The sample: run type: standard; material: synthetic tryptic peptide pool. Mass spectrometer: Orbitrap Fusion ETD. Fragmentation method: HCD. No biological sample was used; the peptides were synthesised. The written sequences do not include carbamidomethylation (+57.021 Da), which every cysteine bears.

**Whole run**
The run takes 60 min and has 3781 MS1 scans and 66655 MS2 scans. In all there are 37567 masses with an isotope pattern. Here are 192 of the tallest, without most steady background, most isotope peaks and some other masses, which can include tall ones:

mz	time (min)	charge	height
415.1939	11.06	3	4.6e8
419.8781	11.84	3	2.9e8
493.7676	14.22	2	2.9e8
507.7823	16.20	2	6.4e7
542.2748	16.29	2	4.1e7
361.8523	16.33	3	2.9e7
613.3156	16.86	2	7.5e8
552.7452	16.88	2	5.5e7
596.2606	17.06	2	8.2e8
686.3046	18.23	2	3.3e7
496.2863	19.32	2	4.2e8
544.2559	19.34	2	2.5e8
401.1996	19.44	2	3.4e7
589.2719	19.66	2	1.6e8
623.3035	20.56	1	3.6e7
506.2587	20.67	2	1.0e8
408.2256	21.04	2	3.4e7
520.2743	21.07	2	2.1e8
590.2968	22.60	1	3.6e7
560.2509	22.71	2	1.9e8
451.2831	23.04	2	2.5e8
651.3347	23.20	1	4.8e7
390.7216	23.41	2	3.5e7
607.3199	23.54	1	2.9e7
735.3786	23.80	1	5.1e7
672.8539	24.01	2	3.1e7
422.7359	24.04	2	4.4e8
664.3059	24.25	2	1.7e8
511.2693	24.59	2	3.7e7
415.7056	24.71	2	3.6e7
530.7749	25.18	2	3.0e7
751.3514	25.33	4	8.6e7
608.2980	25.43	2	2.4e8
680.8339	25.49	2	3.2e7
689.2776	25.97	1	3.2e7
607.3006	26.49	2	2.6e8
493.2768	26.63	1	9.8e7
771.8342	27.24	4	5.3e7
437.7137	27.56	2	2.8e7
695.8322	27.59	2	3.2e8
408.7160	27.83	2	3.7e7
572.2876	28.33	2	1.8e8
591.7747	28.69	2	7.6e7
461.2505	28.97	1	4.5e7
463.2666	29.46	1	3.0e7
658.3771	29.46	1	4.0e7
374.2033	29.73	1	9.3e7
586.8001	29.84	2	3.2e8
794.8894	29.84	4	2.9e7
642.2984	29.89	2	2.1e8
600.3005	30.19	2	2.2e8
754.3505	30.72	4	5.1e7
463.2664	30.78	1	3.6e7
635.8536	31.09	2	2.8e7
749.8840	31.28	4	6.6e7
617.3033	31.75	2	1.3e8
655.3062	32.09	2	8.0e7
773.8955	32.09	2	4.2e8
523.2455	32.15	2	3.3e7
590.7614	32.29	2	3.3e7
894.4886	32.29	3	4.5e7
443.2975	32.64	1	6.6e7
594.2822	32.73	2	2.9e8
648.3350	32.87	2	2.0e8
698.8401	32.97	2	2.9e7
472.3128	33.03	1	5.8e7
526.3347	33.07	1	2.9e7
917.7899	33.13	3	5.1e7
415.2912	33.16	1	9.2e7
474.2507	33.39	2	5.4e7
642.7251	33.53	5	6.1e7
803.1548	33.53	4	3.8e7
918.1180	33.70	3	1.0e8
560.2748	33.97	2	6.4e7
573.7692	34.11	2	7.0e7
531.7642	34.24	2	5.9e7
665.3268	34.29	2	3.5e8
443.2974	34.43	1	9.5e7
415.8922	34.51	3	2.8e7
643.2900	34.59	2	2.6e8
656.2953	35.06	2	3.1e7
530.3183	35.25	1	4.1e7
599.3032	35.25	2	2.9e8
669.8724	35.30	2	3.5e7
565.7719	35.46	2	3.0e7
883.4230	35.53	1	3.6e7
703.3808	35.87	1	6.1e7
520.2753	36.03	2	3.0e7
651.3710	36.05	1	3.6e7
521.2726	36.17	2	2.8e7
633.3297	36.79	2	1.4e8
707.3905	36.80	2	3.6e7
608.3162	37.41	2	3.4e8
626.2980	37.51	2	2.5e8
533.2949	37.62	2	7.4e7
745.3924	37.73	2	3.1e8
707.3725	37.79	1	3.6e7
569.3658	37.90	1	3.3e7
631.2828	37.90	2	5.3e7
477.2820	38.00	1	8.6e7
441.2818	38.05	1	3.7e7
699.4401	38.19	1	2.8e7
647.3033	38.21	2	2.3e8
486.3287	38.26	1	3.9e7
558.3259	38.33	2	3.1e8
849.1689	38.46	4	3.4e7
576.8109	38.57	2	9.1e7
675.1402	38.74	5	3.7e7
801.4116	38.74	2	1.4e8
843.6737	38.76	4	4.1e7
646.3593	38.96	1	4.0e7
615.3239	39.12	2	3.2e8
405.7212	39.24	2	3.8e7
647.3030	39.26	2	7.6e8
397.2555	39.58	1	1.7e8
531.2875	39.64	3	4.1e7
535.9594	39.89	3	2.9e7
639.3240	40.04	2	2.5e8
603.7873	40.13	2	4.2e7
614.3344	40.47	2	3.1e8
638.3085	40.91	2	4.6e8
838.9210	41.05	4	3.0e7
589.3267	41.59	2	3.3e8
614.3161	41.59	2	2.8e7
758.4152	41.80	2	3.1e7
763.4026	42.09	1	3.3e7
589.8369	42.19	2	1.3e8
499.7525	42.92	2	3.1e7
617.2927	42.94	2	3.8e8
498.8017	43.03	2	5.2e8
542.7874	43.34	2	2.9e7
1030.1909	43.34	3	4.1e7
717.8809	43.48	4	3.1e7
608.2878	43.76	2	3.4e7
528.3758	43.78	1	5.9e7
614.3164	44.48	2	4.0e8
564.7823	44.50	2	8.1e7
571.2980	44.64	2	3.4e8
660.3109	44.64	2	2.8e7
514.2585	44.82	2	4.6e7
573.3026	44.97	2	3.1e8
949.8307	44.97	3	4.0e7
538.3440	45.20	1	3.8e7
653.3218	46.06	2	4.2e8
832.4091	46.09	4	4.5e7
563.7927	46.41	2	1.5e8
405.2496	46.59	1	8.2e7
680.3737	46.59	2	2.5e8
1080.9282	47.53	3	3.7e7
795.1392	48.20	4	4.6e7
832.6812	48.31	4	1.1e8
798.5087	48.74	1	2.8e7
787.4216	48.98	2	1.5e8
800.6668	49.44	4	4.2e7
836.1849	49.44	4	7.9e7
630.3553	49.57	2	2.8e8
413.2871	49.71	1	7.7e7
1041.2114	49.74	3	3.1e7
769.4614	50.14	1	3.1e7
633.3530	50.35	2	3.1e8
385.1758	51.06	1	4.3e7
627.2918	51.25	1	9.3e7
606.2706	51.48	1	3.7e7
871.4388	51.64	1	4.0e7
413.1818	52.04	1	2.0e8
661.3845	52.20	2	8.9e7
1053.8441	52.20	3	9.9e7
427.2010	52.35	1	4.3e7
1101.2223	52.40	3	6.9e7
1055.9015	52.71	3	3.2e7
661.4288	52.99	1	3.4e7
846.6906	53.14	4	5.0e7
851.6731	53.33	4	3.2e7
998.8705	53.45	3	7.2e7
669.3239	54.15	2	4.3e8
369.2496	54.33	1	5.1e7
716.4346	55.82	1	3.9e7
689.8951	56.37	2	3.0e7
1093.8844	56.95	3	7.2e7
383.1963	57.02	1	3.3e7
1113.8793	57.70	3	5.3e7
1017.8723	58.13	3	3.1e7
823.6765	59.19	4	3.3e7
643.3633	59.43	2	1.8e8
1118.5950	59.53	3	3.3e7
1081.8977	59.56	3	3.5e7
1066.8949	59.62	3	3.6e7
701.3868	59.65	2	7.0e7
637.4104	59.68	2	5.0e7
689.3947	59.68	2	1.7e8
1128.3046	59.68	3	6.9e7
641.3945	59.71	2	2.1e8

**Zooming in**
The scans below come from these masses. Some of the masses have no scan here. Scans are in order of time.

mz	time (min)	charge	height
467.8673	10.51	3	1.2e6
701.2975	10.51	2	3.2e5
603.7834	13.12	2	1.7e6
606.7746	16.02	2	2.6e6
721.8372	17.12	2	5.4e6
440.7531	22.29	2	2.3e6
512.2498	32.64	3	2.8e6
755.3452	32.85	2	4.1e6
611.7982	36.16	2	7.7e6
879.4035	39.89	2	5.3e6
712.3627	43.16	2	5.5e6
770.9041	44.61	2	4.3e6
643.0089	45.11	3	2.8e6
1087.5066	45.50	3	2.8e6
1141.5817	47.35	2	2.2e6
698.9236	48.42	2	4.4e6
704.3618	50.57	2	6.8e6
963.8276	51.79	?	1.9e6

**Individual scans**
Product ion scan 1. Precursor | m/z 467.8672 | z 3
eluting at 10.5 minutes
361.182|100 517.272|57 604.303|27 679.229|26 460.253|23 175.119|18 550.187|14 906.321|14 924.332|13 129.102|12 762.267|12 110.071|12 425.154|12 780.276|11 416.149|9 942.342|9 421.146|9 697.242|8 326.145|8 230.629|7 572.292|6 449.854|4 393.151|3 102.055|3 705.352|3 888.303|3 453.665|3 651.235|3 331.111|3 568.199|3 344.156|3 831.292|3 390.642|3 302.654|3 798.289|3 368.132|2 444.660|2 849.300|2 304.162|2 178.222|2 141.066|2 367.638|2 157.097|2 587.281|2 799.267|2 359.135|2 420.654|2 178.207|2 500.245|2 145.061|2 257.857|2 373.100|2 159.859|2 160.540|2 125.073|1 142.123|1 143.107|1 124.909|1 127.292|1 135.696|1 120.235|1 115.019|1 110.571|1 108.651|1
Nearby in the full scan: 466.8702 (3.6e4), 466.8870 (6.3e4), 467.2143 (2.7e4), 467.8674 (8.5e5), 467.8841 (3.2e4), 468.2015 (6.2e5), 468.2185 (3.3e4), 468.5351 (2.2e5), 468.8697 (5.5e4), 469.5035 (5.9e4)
Interpreted peaks: 175.119 y1+ | 304.162 y2+ | 361.182 y3+ | 460.253 y4+ | 230.629 y4++ | 517.272 y5+ | 604.303 y6+ | 302.654 y6++ | 705.352 y7+ | 568.199 b5+ | 697.242 b6+ | 798.289 b7+ | 942.342 b9+ | 344.156 y3-NH3+ | 500.245 y5-NH3+ | 587.281 y6-NH3+ | 421.146 b4-H2O+ | 550.187 b5-H2O+ | 679.229 b6-H2O+ | 780.276 b7-H2O+ | 390.642 b7-H2O++ | 924.332 b9-H2O+ | 102.055 a1+ | 129.102 internal GV-CO | 145.061 internal SG | 157.097 internal GV | 110.071 imm H
Shortlist: {"EGDHEETSGVGER": "99%"}

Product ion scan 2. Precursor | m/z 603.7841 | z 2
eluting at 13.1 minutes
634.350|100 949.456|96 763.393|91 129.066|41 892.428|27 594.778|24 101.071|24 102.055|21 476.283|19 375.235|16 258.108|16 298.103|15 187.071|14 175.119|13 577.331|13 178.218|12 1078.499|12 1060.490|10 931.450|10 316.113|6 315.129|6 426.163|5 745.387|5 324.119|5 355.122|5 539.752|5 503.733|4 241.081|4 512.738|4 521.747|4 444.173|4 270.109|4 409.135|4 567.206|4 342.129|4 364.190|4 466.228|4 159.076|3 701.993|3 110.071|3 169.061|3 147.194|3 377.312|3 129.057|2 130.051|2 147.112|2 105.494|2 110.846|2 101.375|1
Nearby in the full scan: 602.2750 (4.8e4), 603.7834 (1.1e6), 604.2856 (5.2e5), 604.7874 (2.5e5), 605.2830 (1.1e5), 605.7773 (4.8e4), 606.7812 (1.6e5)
Interpreted peaks: 175.119 y1+ | 375.235 y3+ | 476.283 y4+ | 577.331 y5+ | 634.350 y6+ | 763.393 y7+ | 892.428 y8+ | 949.456 y9+ | 1078.499 y10+ | 539.752 y10++ | 129.066 b2+ | 258.108 b3+ | 315.129 b4+ | 444.173 b5+ | 745.387 y7-H2O+ | 931.450 y9-H2O+ | 466.228 y9-H2O++ | 1060.490 y10-H2O+ | 426.163 b5-H2O+ | 101.071 a2+ | 594.778 precursor-H2O++ | 159.076 internal GT | 169.061 internal EG-H2O | 187.071 internal EG | 298.103 internal EGE-H2O | 316.113 internal EGE | 102.055 imm E
Shortlist: {"GAEGEEGTTTVR": "99%"}

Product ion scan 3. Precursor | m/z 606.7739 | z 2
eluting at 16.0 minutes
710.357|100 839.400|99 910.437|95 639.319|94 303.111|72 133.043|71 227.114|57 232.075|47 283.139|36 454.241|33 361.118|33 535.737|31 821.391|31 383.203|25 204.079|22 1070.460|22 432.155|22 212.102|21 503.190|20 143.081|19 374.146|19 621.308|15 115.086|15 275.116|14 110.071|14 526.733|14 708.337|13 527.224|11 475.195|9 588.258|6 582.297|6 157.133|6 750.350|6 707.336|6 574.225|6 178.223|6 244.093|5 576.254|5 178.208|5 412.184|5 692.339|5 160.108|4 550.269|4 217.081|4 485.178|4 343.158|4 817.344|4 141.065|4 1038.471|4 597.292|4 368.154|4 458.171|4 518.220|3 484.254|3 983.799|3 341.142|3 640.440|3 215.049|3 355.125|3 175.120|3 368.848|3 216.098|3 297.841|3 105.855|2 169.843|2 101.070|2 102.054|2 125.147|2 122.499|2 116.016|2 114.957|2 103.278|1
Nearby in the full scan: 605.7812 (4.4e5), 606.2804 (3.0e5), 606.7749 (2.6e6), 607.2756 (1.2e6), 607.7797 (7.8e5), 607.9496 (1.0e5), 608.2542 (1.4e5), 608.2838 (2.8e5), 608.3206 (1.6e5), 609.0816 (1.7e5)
Interpreted peaks: 227.114 y2+ | 383.203 y4+ | 454.241 y5+ | 582.297 y6+ | 639.319 y7+ | 710.357 y8+ | 839.400 y9+ | 910.437 y10+ | 1070.460 y11+ | 535.737 y11++ | 143.081 b2+ | 303.111 b3+ | 374.146 b4+ | 503.190 b5+ | 574.225 b6+ | 283.139 y6-NH3++ | 821.391 y9-H2O+ | 526.733 y11-H2O++ | 527.224 y11-NH3++ | 485.178 b5-H2O+ | 115.086 a2+ | 275.116 a3+ | 475.195 a5+ | 204.079 internal AC-CO | 232.075 internal AC | 361.118 internal CAE | 432.155 internal ACAE | 101.070 imm Q | 102.054 imm E | 110.071 imm H | 133.043 imm C(cam)
Shortlist: {"AACAEAGQAGVHA": "99%"}

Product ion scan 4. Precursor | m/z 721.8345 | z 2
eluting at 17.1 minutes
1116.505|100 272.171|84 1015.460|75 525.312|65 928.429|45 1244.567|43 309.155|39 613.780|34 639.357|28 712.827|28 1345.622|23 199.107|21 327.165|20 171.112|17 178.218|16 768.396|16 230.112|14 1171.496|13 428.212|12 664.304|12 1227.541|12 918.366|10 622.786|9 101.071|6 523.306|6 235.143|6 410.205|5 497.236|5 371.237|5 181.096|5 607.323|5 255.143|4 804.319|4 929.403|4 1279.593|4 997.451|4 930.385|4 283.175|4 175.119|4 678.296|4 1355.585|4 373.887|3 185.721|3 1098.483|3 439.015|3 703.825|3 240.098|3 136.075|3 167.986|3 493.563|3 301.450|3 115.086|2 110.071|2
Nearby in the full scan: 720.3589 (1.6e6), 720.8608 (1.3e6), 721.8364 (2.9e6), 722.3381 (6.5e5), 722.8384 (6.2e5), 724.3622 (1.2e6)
Interpreted peaks: 175.119 y1+ | 272.171 y2+ | 371.237 y3+ | 525.312 y5+ | 639.357 y6+ | 768.396 y7+ | 928.429 y8+ | 1015.460 y9+ | 1116.505 y10+ | 1244.567 y11+ | 622.786 y11++ | 1345.622 y12+ | 199.107 b2+ | 327.165 b3+ | 428.212 b4+ | 804.319 b7+ | 918.366 b8+ | 1171.496 b11+ | 255.143 y2-NH3+ | 997.451 y9-H2O+ | 1098.483 y10-H2O+ | 1227.541 y11-NH3+ | 613.780 y11-H2O++ | 664.304 y12-H2O++ | 181.096 b2-H2O+ | 309.155 b3-H2O+ | 410.205 b4-H2O+ | 497.236 b5-H2O+ | 171.112 a2+ | 712.827 precursor-H2O++ | 230.112 internal TQ | 101.071 imm Q
Shortlist: {"PTQTSCENPGVPR": "90%"}

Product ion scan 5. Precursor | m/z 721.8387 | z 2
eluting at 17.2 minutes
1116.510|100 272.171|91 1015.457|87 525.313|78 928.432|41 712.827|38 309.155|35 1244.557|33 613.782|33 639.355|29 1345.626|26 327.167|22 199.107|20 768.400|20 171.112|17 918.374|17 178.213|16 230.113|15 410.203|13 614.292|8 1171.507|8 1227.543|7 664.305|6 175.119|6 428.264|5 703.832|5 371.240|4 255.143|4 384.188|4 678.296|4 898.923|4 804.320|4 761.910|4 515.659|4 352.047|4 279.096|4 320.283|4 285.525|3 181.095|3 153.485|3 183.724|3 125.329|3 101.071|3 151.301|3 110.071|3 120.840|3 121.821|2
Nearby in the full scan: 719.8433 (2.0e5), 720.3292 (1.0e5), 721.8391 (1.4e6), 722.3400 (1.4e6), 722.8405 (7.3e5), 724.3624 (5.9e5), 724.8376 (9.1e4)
The same precursor as scan 4 and at about the same time. The peaks in common include that scan's y5+, y6+, y7+, y8+, y9+, y10+, y11+ and y12+.
Interpreted peaks: 175.119 y1+ | 272.171 y2+ | 371.240 y3+ | 428.264 y4+ | 525.313 y5+ | 639.355 y6+ | 768.400 y7+ | 928.432 y8+ | 1015.457 y9+ | 1116.510 y10+ | 1244.557 y11+ | 1345.626 y12+ | 199.107 b2+ | 327.167 b3+ | 804.320 b7+ | 1171.507 b11+ | 255.143 y2-NH3+ | 1227.543 y11-NH3+ | 613.782 y11-H2O++ | 664.305 y12-H2O++ | 181.095 b2-H2O+ | 309.155 b3-H2O+ | 410.203 b4-H2O+ | 171.112 a2+ | 712.827 precursor-H2O++ | 230.113 internal TQ | 101.071 imm Q | 614.292 y11-H2O++ 13C
Shortlist: {"PTQTSCENPGVPR": "99%"}

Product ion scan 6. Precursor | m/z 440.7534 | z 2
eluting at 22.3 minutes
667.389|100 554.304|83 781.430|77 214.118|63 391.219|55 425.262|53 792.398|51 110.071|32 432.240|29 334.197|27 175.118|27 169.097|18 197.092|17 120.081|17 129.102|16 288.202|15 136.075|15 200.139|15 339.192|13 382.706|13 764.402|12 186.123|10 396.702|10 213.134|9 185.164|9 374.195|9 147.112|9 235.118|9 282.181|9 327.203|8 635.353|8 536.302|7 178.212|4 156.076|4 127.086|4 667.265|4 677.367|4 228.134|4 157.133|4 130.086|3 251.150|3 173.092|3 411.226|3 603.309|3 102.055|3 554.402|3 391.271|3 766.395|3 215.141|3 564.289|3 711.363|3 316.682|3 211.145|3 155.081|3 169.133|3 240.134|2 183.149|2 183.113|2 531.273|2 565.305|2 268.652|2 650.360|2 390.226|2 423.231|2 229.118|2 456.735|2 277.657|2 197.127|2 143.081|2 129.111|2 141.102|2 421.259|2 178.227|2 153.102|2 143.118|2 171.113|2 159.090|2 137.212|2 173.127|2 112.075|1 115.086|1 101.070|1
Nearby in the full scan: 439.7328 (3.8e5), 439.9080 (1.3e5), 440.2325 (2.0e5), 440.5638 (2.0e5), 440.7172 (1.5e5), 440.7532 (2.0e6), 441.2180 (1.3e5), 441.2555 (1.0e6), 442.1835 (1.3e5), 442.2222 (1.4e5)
Interpreted peaks: 175.118 y1+ | 288.202 y2+ | 425.262 y3+ | 554.304 y4+ | 277.657 y4++ | 667.389 y5+ | 334.197 y5++ | 781.430 y6+ | 391.219 y6++ | 214.118 b2+ | 327.203 b3+ | 268.652 y4-H2O++ | 650.360 y5-NH3+ | 764.402 y6-NH3+ | 382.706 y6-NH3++ | 197.092 b2-NH3+ | 186.123 a2+ | 432.240 precursor-NH3++ | 200.139 internal NL-CO | 228.134 internal NL | 251.150 internal HL | 102.055 imm E | 110.071 imm H | 129.111 imm R
Shortlist: {"VNLEHLR": "99%"}

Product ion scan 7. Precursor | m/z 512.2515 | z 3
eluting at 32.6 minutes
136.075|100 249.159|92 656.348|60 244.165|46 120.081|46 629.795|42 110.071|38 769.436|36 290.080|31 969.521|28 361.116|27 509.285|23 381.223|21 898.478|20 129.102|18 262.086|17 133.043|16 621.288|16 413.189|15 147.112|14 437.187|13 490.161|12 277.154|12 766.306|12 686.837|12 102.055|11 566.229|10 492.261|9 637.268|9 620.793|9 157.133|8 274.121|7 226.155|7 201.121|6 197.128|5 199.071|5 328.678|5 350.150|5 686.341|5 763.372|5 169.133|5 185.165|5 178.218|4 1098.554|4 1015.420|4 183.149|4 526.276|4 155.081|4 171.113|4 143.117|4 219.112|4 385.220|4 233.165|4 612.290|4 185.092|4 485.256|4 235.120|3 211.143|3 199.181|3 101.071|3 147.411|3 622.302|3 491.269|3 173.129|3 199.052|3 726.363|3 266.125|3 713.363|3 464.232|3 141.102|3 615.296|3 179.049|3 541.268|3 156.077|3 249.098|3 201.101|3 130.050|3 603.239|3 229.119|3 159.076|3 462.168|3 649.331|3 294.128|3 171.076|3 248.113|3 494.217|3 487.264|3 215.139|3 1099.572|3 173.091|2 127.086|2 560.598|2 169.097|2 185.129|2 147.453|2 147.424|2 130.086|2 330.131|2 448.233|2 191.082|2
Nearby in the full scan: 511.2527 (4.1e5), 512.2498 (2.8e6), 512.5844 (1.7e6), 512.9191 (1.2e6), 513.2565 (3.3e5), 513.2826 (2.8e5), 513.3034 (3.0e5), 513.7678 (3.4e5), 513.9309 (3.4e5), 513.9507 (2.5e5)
Interpreted peaks: 147.112 y1+ | 244.165 y2+ | 381.223 y3+ | 509.285 y4+ | 656.348 y5+ | 328.678 y5++ | 769.436 y6+ | 385.220 y6++ | 898.478 y7+ | 969.521 y8+ | 485.256 y8++ | 1098.554 y9+ | 629.795 y10++ | 686.341 y11++ | 277.154 b2+ | 437.187 b3+ | 566.229 b4+ | 637.268 b5+ | 766.306 b6+ | 129.102 y1-H2O+ | 130.086 y1-NH3+ | 226.155 y2-H2O+ | 491.269 y4-H2O+ | 492.261 y4-NH3+ | 541.268 y9-NH3++ | 620.793 y10-H2O++ | 621.288 y10-NH3++ | 249.159 a2+ | 235.120 internal HP | 262.086 internal CE-CO | 266.125 internal QH | 274.121 internal IC | 290.080 internal CE | 330.131 internal EAE | 361.116 internal CEA | 413.189 internal FQH | 490.161 internal CEAE | 526.276 internal LFQH | 101.071 imm Q | 102.055 imm E | 110.071 imm H | 120.081 imm F | 133.043 imm C(cam) | 136.075 imm Y | 1099.572 y9+ 13C
Shortlist: {"YICEAELFQHPK": "99%"}

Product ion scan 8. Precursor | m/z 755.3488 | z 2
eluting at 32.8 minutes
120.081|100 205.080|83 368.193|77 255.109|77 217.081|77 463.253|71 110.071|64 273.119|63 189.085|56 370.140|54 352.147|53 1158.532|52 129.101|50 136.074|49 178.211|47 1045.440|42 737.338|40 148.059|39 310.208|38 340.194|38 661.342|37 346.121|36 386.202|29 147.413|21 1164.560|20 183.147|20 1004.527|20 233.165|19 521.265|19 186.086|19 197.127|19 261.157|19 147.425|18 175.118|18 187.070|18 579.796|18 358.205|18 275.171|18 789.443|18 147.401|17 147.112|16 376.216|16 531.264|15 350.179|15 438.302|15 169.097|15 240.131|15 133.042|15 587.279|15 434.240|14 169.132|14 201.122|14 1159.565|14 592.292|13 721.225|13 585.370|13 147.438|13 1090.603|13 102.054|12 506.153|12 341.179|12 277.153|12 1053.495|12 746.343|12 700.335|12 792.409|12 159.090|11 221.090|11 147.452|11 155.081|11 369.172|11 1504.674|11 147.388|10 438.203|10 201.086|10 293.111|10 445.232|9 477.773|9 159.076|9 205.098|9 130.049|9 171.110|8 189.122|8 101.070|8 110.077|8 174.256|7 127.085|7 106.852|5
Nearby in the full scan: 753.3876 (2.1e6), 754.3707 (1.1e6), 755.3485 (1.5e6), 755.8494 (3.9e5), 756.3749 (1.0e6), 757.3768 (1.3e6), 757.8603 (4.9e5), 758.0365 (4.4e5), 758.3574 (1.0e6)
Interpreted peaks: 148.059 y1+ | 205.080 y2+ | 352.147 y3+ | 661.342 y6+ | 789.443 y7+ | 1004.527 y9+ | 1164.560 y10+ | 217.081 b2+ | 346.121 b3+ | 506.153 b4+ | 721.225 b6+ | 1045.440 b9+ | 1158.532 b10+ | 130.049 y1-H2O+ | 187.070 y2-H2O+ | 189.085 a2+ | 746.343 precursor-H2O++ | 310.208 internal PVL | 438.302 internal KPVL | 101.070 imm Q | 102.054 imm E | 120.081 imm F | 133.042 imm C(cam)
Shortlist: {"SEECSQKPVLFGE": "99%"}

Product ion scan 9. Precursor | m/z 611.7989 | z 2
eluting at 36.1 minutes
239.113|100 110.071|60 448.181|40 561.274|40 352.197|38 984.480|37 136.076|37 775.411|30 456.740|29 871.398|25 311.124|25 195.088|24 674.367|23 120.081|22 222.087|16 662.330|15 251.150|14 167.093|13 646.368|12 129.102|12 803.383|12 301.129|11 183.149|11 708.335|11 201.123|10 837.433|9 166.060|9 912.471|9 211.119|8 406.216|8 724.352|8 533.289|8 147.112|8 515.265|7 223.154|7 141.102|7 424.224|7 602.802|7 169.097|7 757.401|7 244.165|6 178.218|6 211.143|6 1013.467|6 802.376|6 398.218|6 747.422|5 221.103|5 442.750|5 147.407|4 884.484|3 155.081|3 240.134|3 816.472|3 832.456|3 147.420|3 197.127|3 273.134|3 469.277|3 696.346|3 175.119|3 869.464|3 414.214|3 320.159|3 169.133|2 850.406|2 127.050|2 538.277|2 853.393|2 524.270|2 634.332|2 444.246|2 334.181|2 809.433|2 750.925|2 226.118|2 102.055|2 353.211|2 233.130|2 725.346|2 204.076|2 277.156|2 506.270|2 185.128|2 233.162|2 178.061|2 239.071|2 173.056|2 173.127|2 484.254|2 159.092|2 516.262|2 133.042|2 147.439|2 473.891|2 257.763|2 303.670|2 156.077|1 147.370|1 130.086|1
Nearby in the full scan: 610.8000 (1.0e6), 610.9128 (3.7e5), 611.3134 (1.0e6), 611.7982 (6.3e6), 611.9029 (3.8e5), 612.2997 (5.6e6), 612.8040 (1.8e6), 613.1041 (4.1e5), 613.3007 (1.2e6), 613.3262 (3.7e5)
Interpreted peaks: 311.124 y2+ | 448.181 y3+ | 708.335 y5+ | 871.398 y6+ | 984.480 y7+ | 239.113 b2+ | 352.197 b3+ | 515.265 b4+ | 662.330 b5+ | 775.411 b6+ | 912.471 b7+ | 456.740 b7++ | 538.277 b8++ | 853.393 y6-H2O+ | 221.103 b2-H2O+ | 757.401 b6-H2O+ | 211.119 a2+ | 634.332 a5+ | 747.422 a6+ | 884.484 a7+ | 223.154 internal HL-CO | 251.150 internal HL | 273.134 internal HY-CO | 277.156 internal LY | 301.129 internal HY | 398.218 internal FLH | 414.214 internal HLY | 424.224 internal LYF | 561.274 internal HLYF | 102.055 imm E | 110.071 imm H | 120.081 imm F | 136.076 imm Y | 516.262 b4+ 13C
Shortlist: {"THLYFLHYE": "99%"}

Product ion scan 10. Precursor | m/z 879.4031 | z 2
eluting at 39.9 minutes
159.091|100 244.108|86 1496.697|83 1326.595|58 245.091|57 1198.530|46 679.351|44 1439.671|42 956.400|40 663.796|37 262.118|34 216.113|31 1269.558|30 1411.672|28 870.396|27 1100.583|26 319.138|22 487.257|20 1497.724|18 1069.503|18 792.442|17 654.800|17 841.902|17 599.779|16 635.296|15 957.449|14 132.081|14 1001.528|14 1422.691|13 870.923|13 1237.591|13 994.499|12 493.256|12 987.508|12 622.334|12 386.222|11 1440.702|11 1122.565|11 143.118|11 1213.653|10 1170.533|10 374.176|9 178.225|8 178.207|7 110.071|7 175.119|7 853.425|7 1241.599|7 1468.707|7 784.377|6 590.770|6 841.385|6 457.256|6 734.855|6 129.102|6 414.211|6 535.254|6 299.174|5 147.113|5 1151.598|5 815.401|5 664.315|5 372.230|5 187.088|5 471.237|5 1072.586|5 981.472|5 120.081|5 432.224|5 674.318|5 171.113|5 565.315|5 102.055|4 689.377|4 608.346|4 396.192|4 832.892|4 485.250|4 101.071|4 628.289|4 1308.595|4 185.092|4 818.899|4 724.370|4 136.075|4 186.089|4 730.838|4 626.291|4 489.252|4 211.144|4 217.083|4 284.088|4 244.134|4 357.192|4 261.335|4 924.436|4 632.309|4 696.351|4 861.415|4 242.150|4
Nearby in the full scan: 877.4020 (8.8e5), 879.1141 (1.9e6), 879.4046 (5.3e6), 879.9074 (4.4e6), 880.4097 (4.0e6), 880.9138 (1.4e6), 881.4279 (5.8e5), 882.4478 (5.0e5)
Interpreted peaks: 262.118 y2+ | 319.138 y3+ | 432.224 y4+ | 489.252 y5+ | 217.083 b2+ | 784.377 b7+ | 841.385 b8+ | 956.400 b9+ | 1069.503 b10+ | 535.254 b10++ | 1198.530 b11+ | 599.779 b11++ | 1269.558 b12+ | 635.296 b12++ | 1326.595 b13+ | 663.796 b13++ | 1439.671 b14+ | 1496.697 b15+ | 841.902 b16++ | 244.108 y2-H2O+ | 414.211 y4-H2O+ | 1241.599 y12-NH3+ | 590.770 b11-H2O++ | 626.291 b12-H2O++ | 1308.595 b13-H2O+ | 654.800 b13-H2O++ | 1422.691 b14-NH3+ | 832.892 b16-H2O++ | 1170.533 a11+ | 1411.672 a14+ | 1468.707 a15+ | 870.396 precursor-H2O++ | 870.923 precursor-NH3++ | 143.118 internal GL-CO | 171.113 internal GL | 186.089 internal QG | 242.150 internal AGL | 299.174 internal AGLG | 357.192 internal LGW | 101.071 imm Q | 102.055 imm E | 159.091 imm W | 1497.724 b15+ 13C
Shortlist: {"DTEGPRQGDLEAGLGWG": "90%"}

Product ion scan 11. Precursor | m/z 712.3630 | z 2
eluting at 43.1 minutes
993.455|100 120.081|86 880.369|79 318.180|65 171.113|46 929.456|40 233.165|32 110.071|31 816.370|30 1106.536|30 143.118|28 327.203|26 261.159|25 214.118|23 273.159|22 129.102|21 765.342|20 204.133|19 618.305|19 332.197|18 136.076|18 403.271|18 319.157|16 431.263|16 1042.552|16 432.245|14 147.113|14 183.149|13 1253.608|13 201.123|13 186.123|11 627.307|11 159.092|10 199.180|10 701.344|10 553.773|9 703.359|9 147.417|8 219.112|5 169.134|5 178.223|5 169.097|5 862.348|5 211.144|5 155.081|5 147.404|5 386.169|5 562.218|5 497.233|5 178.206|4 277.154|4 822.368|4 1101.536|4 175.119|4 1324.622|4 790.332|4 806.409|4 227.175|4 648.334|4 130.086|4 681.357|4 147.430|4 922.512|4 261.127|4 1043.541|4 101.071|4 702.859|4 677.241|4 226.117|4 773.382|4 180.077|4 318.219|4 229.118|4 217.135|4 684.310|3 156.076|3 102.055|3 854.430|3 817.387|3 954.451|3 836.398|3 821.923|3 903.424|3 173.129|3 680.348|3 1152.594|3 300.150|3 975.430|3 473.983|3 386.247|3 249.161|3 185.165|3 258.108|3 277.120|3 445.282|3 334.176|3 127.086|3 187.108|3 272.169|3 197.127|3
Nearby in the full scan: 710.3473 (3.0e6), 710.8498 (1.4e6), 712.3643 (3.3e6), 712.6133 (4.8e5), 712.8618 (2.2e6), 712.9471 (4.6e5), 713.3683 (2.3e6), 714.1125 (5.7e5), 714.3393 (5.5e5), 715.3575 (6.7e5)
Interpreted peaks: 147.113 y1+ | 204.133 y2+ | 319.157 y3+ | 432.245 y4+ | 618.305 y6+ | 765.342 y7+ | 880.369 y8+ | 993.455 y9+ | 497.233 y9++ | 1106.536 y10+ | 553.773 y10++ | 1253.608 y11+ | 627.307 y11++ | 1324.622 y12+ | 171.113 b2+ | 318.180 b3+ | 431.263 b4+ | 806.409 b7+ | 129.102 y1-H2O+ | 130.086 y1-NH3+ | 186.123 y2-H2O+ | 187.108 y2-NH3+ | 701.344 y7-CH4SO+ | 816.370 y8-CH4SO+ | 862.348 y8-H2O+ | 929.456 y9-CH4SO+ | 975.430 y9-H2O+ | 1042.552 y10-CH4SO+ | 143.118 a2+ | 403.271 a4+ | 703.359 precursor-H2O++ | 199.180 internal LL-CO | 201.123 internal LD-CO | 219.112 internal AF | 227.175 internal LL | 229.118 internal LD | 233.165 internal FL-CO | 261.159 internal FL | 300.150 internal GEL | 332.197 internal AFL | 445.282 internal AFLL | 102.055 imm E | 120.081 imm F | 1043.541 y10-CH4SO+ 13C
Shortlist: {"VAFLLDM(ox)GELDGK": "99%"}

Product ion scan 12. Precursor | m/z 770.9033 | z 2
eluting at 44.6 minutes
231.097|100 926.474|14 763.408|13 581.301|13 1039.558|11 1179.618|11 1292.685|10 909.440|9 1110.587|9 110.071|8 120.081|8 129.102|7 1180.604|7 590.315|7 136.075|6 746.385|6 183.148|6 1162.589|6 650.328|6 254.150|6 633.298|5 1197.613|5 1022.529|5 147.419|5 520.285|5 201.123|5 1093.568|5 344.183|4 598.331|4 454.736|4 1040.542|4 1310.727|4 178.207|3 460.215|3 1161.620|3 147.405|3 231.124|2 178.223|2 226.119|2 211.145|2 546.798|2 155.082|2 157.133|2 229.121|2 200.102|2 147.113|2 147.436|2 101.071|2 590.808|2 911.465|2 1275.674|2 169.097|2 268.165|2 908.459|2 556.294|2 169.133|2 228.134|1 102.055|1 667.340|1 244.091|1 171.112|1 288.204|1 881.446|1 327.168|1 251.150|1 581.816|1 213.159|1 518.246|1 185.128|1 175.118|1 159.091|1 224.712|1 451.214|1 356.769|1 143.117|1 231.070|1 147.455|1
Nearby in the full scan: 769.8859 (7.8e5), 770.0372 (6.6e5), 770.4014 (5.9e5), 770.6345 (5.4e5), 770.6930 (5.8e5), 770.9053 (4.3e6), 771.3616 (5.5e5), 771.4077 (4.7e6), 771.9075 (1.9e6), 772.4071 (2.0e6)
Interpreted peaks: 231.097 y2+ | 344.183 y3+ | 200.102 b2+ | 650.328 b6+ | 763.408 b7+ | 926.474 b8+ | 1039.558 b9+ | 520.285 b9++ | 1110.587 b10+ | 1197.613 b11+ | 1310.727 b12+ | 633.298 b6-NH3+ | 746.385 b7-NH3+ | 908.459 b8-H2O+ | 909.440 b8-NH3+ | 454.736 b8-H2O++ | 1022.529 b9-NH3+ | 1093.568 b10-NH3+ | 546.798 b10-H2O++ | 1179.618 b11-H2O+ | 1180.604 b11-NH3+ | 590.315 b11-H2O++ | 590.808 b11-NH3++ | 1292.685 b12-H2O+ | 101.071 a1+ | 157.133 internal IA-CO | 183.148 internal LP-CO | 185.128 internal IA | 201.123 internal SL | 211.145 internal LP | 251.150 internal HL | 102.055 imm E | 110.071 imm H | 136.075 imm Y
Shortlist: {"QAEIAHLYIASLPD": "99%"}

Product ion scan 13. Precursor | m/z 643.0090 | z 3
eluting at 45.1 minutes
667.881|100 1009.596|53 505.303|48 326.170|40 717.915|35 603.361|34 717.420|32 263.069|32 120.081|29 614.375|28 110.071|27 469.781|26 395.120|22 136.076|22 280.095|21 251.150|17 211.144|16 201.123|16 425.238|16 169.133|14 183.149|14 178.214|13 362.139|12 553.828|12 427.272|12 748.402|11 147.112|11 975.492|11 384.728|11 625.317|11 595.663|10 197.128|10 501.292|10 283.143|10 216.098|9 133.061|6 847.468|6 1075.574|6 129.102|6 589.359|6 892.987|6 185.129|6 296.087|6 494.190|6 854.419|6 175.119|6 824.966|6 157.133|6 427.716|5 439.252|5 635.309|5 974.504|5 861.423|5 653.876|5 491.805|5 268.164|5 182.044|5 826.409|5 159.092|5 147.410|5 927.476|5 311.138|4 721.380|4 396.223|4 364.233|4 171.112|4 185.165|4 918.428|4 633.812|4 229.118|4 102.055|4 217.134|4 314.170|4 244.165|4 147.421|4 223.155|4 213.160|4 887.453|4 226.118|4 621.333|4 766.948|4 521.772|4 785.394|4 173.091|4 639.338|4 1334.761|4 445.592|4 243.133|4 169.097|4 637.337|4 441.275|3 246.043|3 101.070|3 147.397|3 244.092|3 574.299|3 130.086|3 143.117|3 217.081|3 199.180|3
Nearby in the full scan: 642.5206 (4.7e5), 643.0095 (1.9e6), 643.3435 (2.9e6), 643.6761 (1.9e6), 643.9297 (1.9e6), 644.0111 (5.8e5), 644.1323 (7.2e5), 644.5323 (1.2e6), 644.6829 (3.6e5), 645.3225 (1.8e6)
Interpreted peaks: 133.061 y2+ | 280.095 y3+ | 395.120 y4+ | 494.190 y5+ | 918.428 y9+ | 251.150 b2+ | 364.233 b3+ | 501.292 b4+ | 614.375 b5+ | 384.728 b7++ | 441.275 b8++ | 469.781 b9++ | 1009.596 b10+ | 505.303 b10++ | 553.828 b11++ | 603.361 b12++ | 1334.761 b13+ | 667.881 b13++ | 717.420 b14++ | 766.948 b15++ | 216.098 y3-CH4SO+ | 854.419 y9-CH4SO+ | 223.155 a2+ | 637.337 precursor-NH3+++ | 143.117 internal GL-CO | 169.097 internal AP | 169.133 internal PV-CO | 171.112 internal GL | 183.149 internal LP-CO | 197.128 internal PV | 201.123 internal VE-CO | 211.144 internal LP | 226.118 internal GAP | 229.118 internal VE | 263.069 internal DM(ox) | 268.164 internal LPG | 314.170 internal VVD | 326.170 internal PVE | 362.139 internal VDM(ox) | 396.223 internal PGLGA | 425.238 internal PVEV | 639.338 internal PVEVVD | 102.055 imm E | 110.071 imm H | 717.915 b14++ 13C
Shortlist: {"HLLHLPGLGAPVEVVDM(ox)GG": "99%"}

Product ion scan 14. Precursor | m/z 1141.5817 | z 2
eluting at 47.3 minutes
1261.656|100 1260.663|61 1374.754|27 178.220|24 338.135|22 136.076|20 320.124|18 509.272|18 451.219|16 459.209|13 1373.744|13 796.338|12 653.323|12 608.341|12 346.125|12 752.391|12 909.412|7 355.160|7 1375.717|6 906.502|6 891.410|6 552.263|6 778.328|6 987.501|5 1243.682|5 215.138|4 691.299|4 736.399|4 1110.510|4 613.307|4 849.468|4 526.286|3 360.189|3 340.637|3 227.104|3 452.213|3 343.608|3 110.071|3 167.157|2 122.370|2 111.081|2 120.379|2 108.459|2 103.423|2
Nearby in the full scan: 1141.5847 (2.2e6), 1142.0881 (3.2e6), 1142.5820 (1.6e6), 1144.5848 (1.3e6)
Interpreted peaks: 509.272 y4+ | 608.341 y5+ | 736.399 y6+ | 906.502 y8+ | 1260.663 y11+ | 1373.744 y12+ | 338.135 b3+ | 451.219 b4+ | 552.263 b5+ | 796.338 b7+ | 909.412 b8+ | 320.124 b3-H2O+ | 778.328 b7-H2O+ | 891.410 b8-H2O+ | 215.138 internal LT | 227.104 internal PE | 346.125 internal TED | 355.160 internal PEQ | 459.209 internal LTED | 653.323 internal PEQGLQ | 136.076 imm Y
Shortlist: {"SSYLTEDILPEQGLQVSFQK": "99%"}

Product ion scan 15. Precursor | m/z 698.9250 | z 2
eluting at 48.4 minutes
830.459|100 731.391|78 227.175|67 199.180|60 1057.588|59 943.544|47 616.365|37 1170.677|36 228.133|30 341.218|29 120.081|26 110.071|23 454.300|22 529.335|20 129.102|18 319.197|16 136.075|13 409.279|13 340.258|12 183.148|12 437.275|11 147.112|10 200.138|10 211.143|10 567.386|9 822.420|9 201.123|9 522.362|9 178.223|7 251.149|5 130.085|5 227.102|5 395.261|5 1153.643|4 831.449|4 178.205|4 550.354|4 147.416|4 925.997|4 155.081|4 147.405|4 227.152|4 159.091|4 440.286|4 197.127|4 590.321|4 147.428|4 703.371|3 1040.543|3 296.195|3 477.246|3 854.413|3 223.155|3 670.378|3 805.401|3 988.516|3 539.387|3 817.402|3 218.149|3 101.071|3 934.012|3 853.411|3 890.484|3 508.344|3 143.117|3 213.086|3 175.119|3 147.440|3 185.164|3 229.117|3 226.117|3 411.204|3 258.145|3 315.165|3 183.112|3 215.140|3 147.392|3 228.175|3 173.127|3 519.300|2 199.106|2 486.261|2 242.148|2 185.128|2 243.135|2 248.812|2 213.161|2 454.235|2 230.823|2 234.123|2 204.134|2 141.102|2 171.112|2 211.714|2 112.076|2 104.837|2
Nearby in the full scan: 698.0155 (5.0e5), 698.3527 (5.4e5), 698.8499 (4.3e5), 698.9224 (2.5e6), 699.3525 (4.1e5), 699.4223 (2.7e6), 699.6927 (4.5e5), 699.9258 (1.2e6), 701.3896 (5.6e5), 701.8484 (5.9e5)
Interpreted peaks: 147.112 y1+ | 218.149 y2+ | 319.197 y3+ | 529.335 y5+ | 616.365 y6+ | 731.391 y7+ | 830.459 y8+ | 943.544 y9+ | 1057.588 y10+ | 1170.677 y11+ | 227.175 b2+ | 340.258 b3+ | 454.300 b4+ | 567.386 b5+ | 129.102 y1-H2O+ | 130.085 y1-NH3+ | 200.138 y2-H2O+ | 201.123 y2-NH3+ | 1153.643 y11-NH3+ | 437.275 b4-NH3+ | 550.354 b5-NH3+ | 199.180 a2+ | 539.387 a5+ | 183.148 internal PI-CO | 185.164 internal LV-CO | 197.127 internal IT-H2O | 211.143 internal PI | 213.161 internal LV | 215.140 internal IT | 228.133 internal LN | 341.218 internal LLN | 440.286 internal LNLV | 228.175 b2+ 13C | 831.449 y8+ 13C
Shortlist: {"LLLNLVDSPITAK": "99%"}

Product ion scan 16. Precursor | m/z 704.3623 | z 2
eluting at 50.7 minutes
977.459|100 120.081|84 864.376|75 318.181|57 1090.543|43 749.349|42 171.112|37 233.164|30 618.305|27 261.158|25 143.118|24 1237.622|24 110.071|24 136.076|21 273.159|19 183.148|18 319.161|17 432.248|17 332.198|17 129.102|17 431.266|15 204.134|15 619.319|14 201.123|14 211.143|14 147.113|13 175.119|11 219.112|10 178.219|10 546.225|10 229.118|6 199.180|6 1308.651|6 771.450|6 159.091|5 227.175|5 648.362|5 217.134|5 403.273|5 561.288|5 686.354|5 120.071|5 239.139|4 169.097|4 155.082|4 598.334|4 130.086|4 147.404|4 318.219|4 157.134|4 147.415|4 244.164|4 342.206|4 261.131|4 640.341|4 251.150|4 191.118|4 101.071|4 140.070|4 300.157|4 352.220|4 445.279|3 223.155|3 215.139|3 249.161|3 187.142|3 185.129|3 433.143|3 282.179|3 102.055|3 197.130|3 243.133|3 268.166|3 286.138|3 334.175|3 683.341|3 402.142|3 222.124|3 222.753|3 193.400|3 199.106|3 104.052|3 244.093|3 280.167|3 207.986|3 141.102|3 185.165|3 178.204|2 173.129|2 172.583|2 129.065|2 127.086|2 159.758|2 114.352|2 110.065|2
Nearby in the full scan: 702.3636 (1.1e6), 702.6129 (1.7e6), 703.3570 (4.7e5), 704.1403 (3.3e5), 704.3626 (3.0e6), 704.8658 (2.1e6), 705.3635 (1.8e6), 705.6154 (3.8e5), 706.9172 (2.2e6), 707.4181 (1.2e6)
Compared with scan 11, this peptide measures about 16.00 Da lighter. The peaks in common include scan 11's b2+, b3+, b4+, y1+, y2+, y3+, y4+ and y6+. Moved by the same mass: scan 11's y7+ to 749.349, y8+ to 864.376, y9+ to 977.459, y10+ to 1090.543, y11+ to 1237.622.
Interpreted peaks: 147.113 y1+ | 204.134 y2+ | 319.161 y3+ | 432.248 y4+ | 561.288 y5+ | 618.305 y6+ | 749.349 y7+ | 864.376 y8+ | 977.459 y9+ | 1090.543 y10+ | 1237.622 y11+ | 1308.651 y12+ | 171.112 b2+ | 318.181 b3+ | 431.266 b4+ | 129.102 y1-H2O+ | 130.086 y1-NH3+ | 143.118 a2+ | 403.273 a4+ | 191.118 internal AF-CO | 199.180 internal LL-CO | 201.123 internal LD-CO | 215.139 internal EL-CO | 219.112 internal AF | 227.175 internal LL | 229.118 internal LD | 233.164 internal FL-CO | 243.133 internal EL | 261.158 internal FL | 286.138 internal LDG | 300.157 internal GEL | 332.198 internal AFL | 342.206 internal LLD | 433.143 internal DMGE | 445.279 internal AFLL | 102.055 imm E | 104.052 imm M | 120.081 imm F | 619.319 y6+ 13C
Shortlist: {"VAFLLDMGELDGK": "99%"}

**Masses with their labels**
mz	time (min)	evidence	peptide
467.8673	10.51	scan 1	EGDHEETSGVGER
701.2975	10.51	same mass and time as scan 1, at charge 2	EGDHEETSGVGER
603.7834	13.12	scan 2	GAEGEEGTTTVR
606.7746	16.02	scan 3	AACAEAGQAGVHA
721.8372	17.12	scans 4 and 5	PTQTSCENPGVPR
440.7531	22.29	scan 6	VNLEHLR
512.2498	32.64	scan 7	YICEAELFQHPK
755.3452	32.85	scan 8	SEECSQKPVLFGE
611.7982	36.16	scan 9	THLYFLHYE
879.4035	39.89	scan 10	DTEGPRQGDLEAGLGWG
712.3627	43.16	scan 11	VAFLLDM(ox)GELDGK
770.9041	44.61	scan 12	QAEIAHLYIASLPD
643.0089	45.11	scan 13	HLLHLPGLGAPVEVVDM(ox)GG
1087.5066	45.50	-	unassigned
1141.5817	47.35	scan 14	SSYLTEDILPEQGLQVSFQK
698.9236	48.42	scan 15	LLLNLVDSPITAK
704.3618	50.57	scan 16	VAFLLDMGELDGK
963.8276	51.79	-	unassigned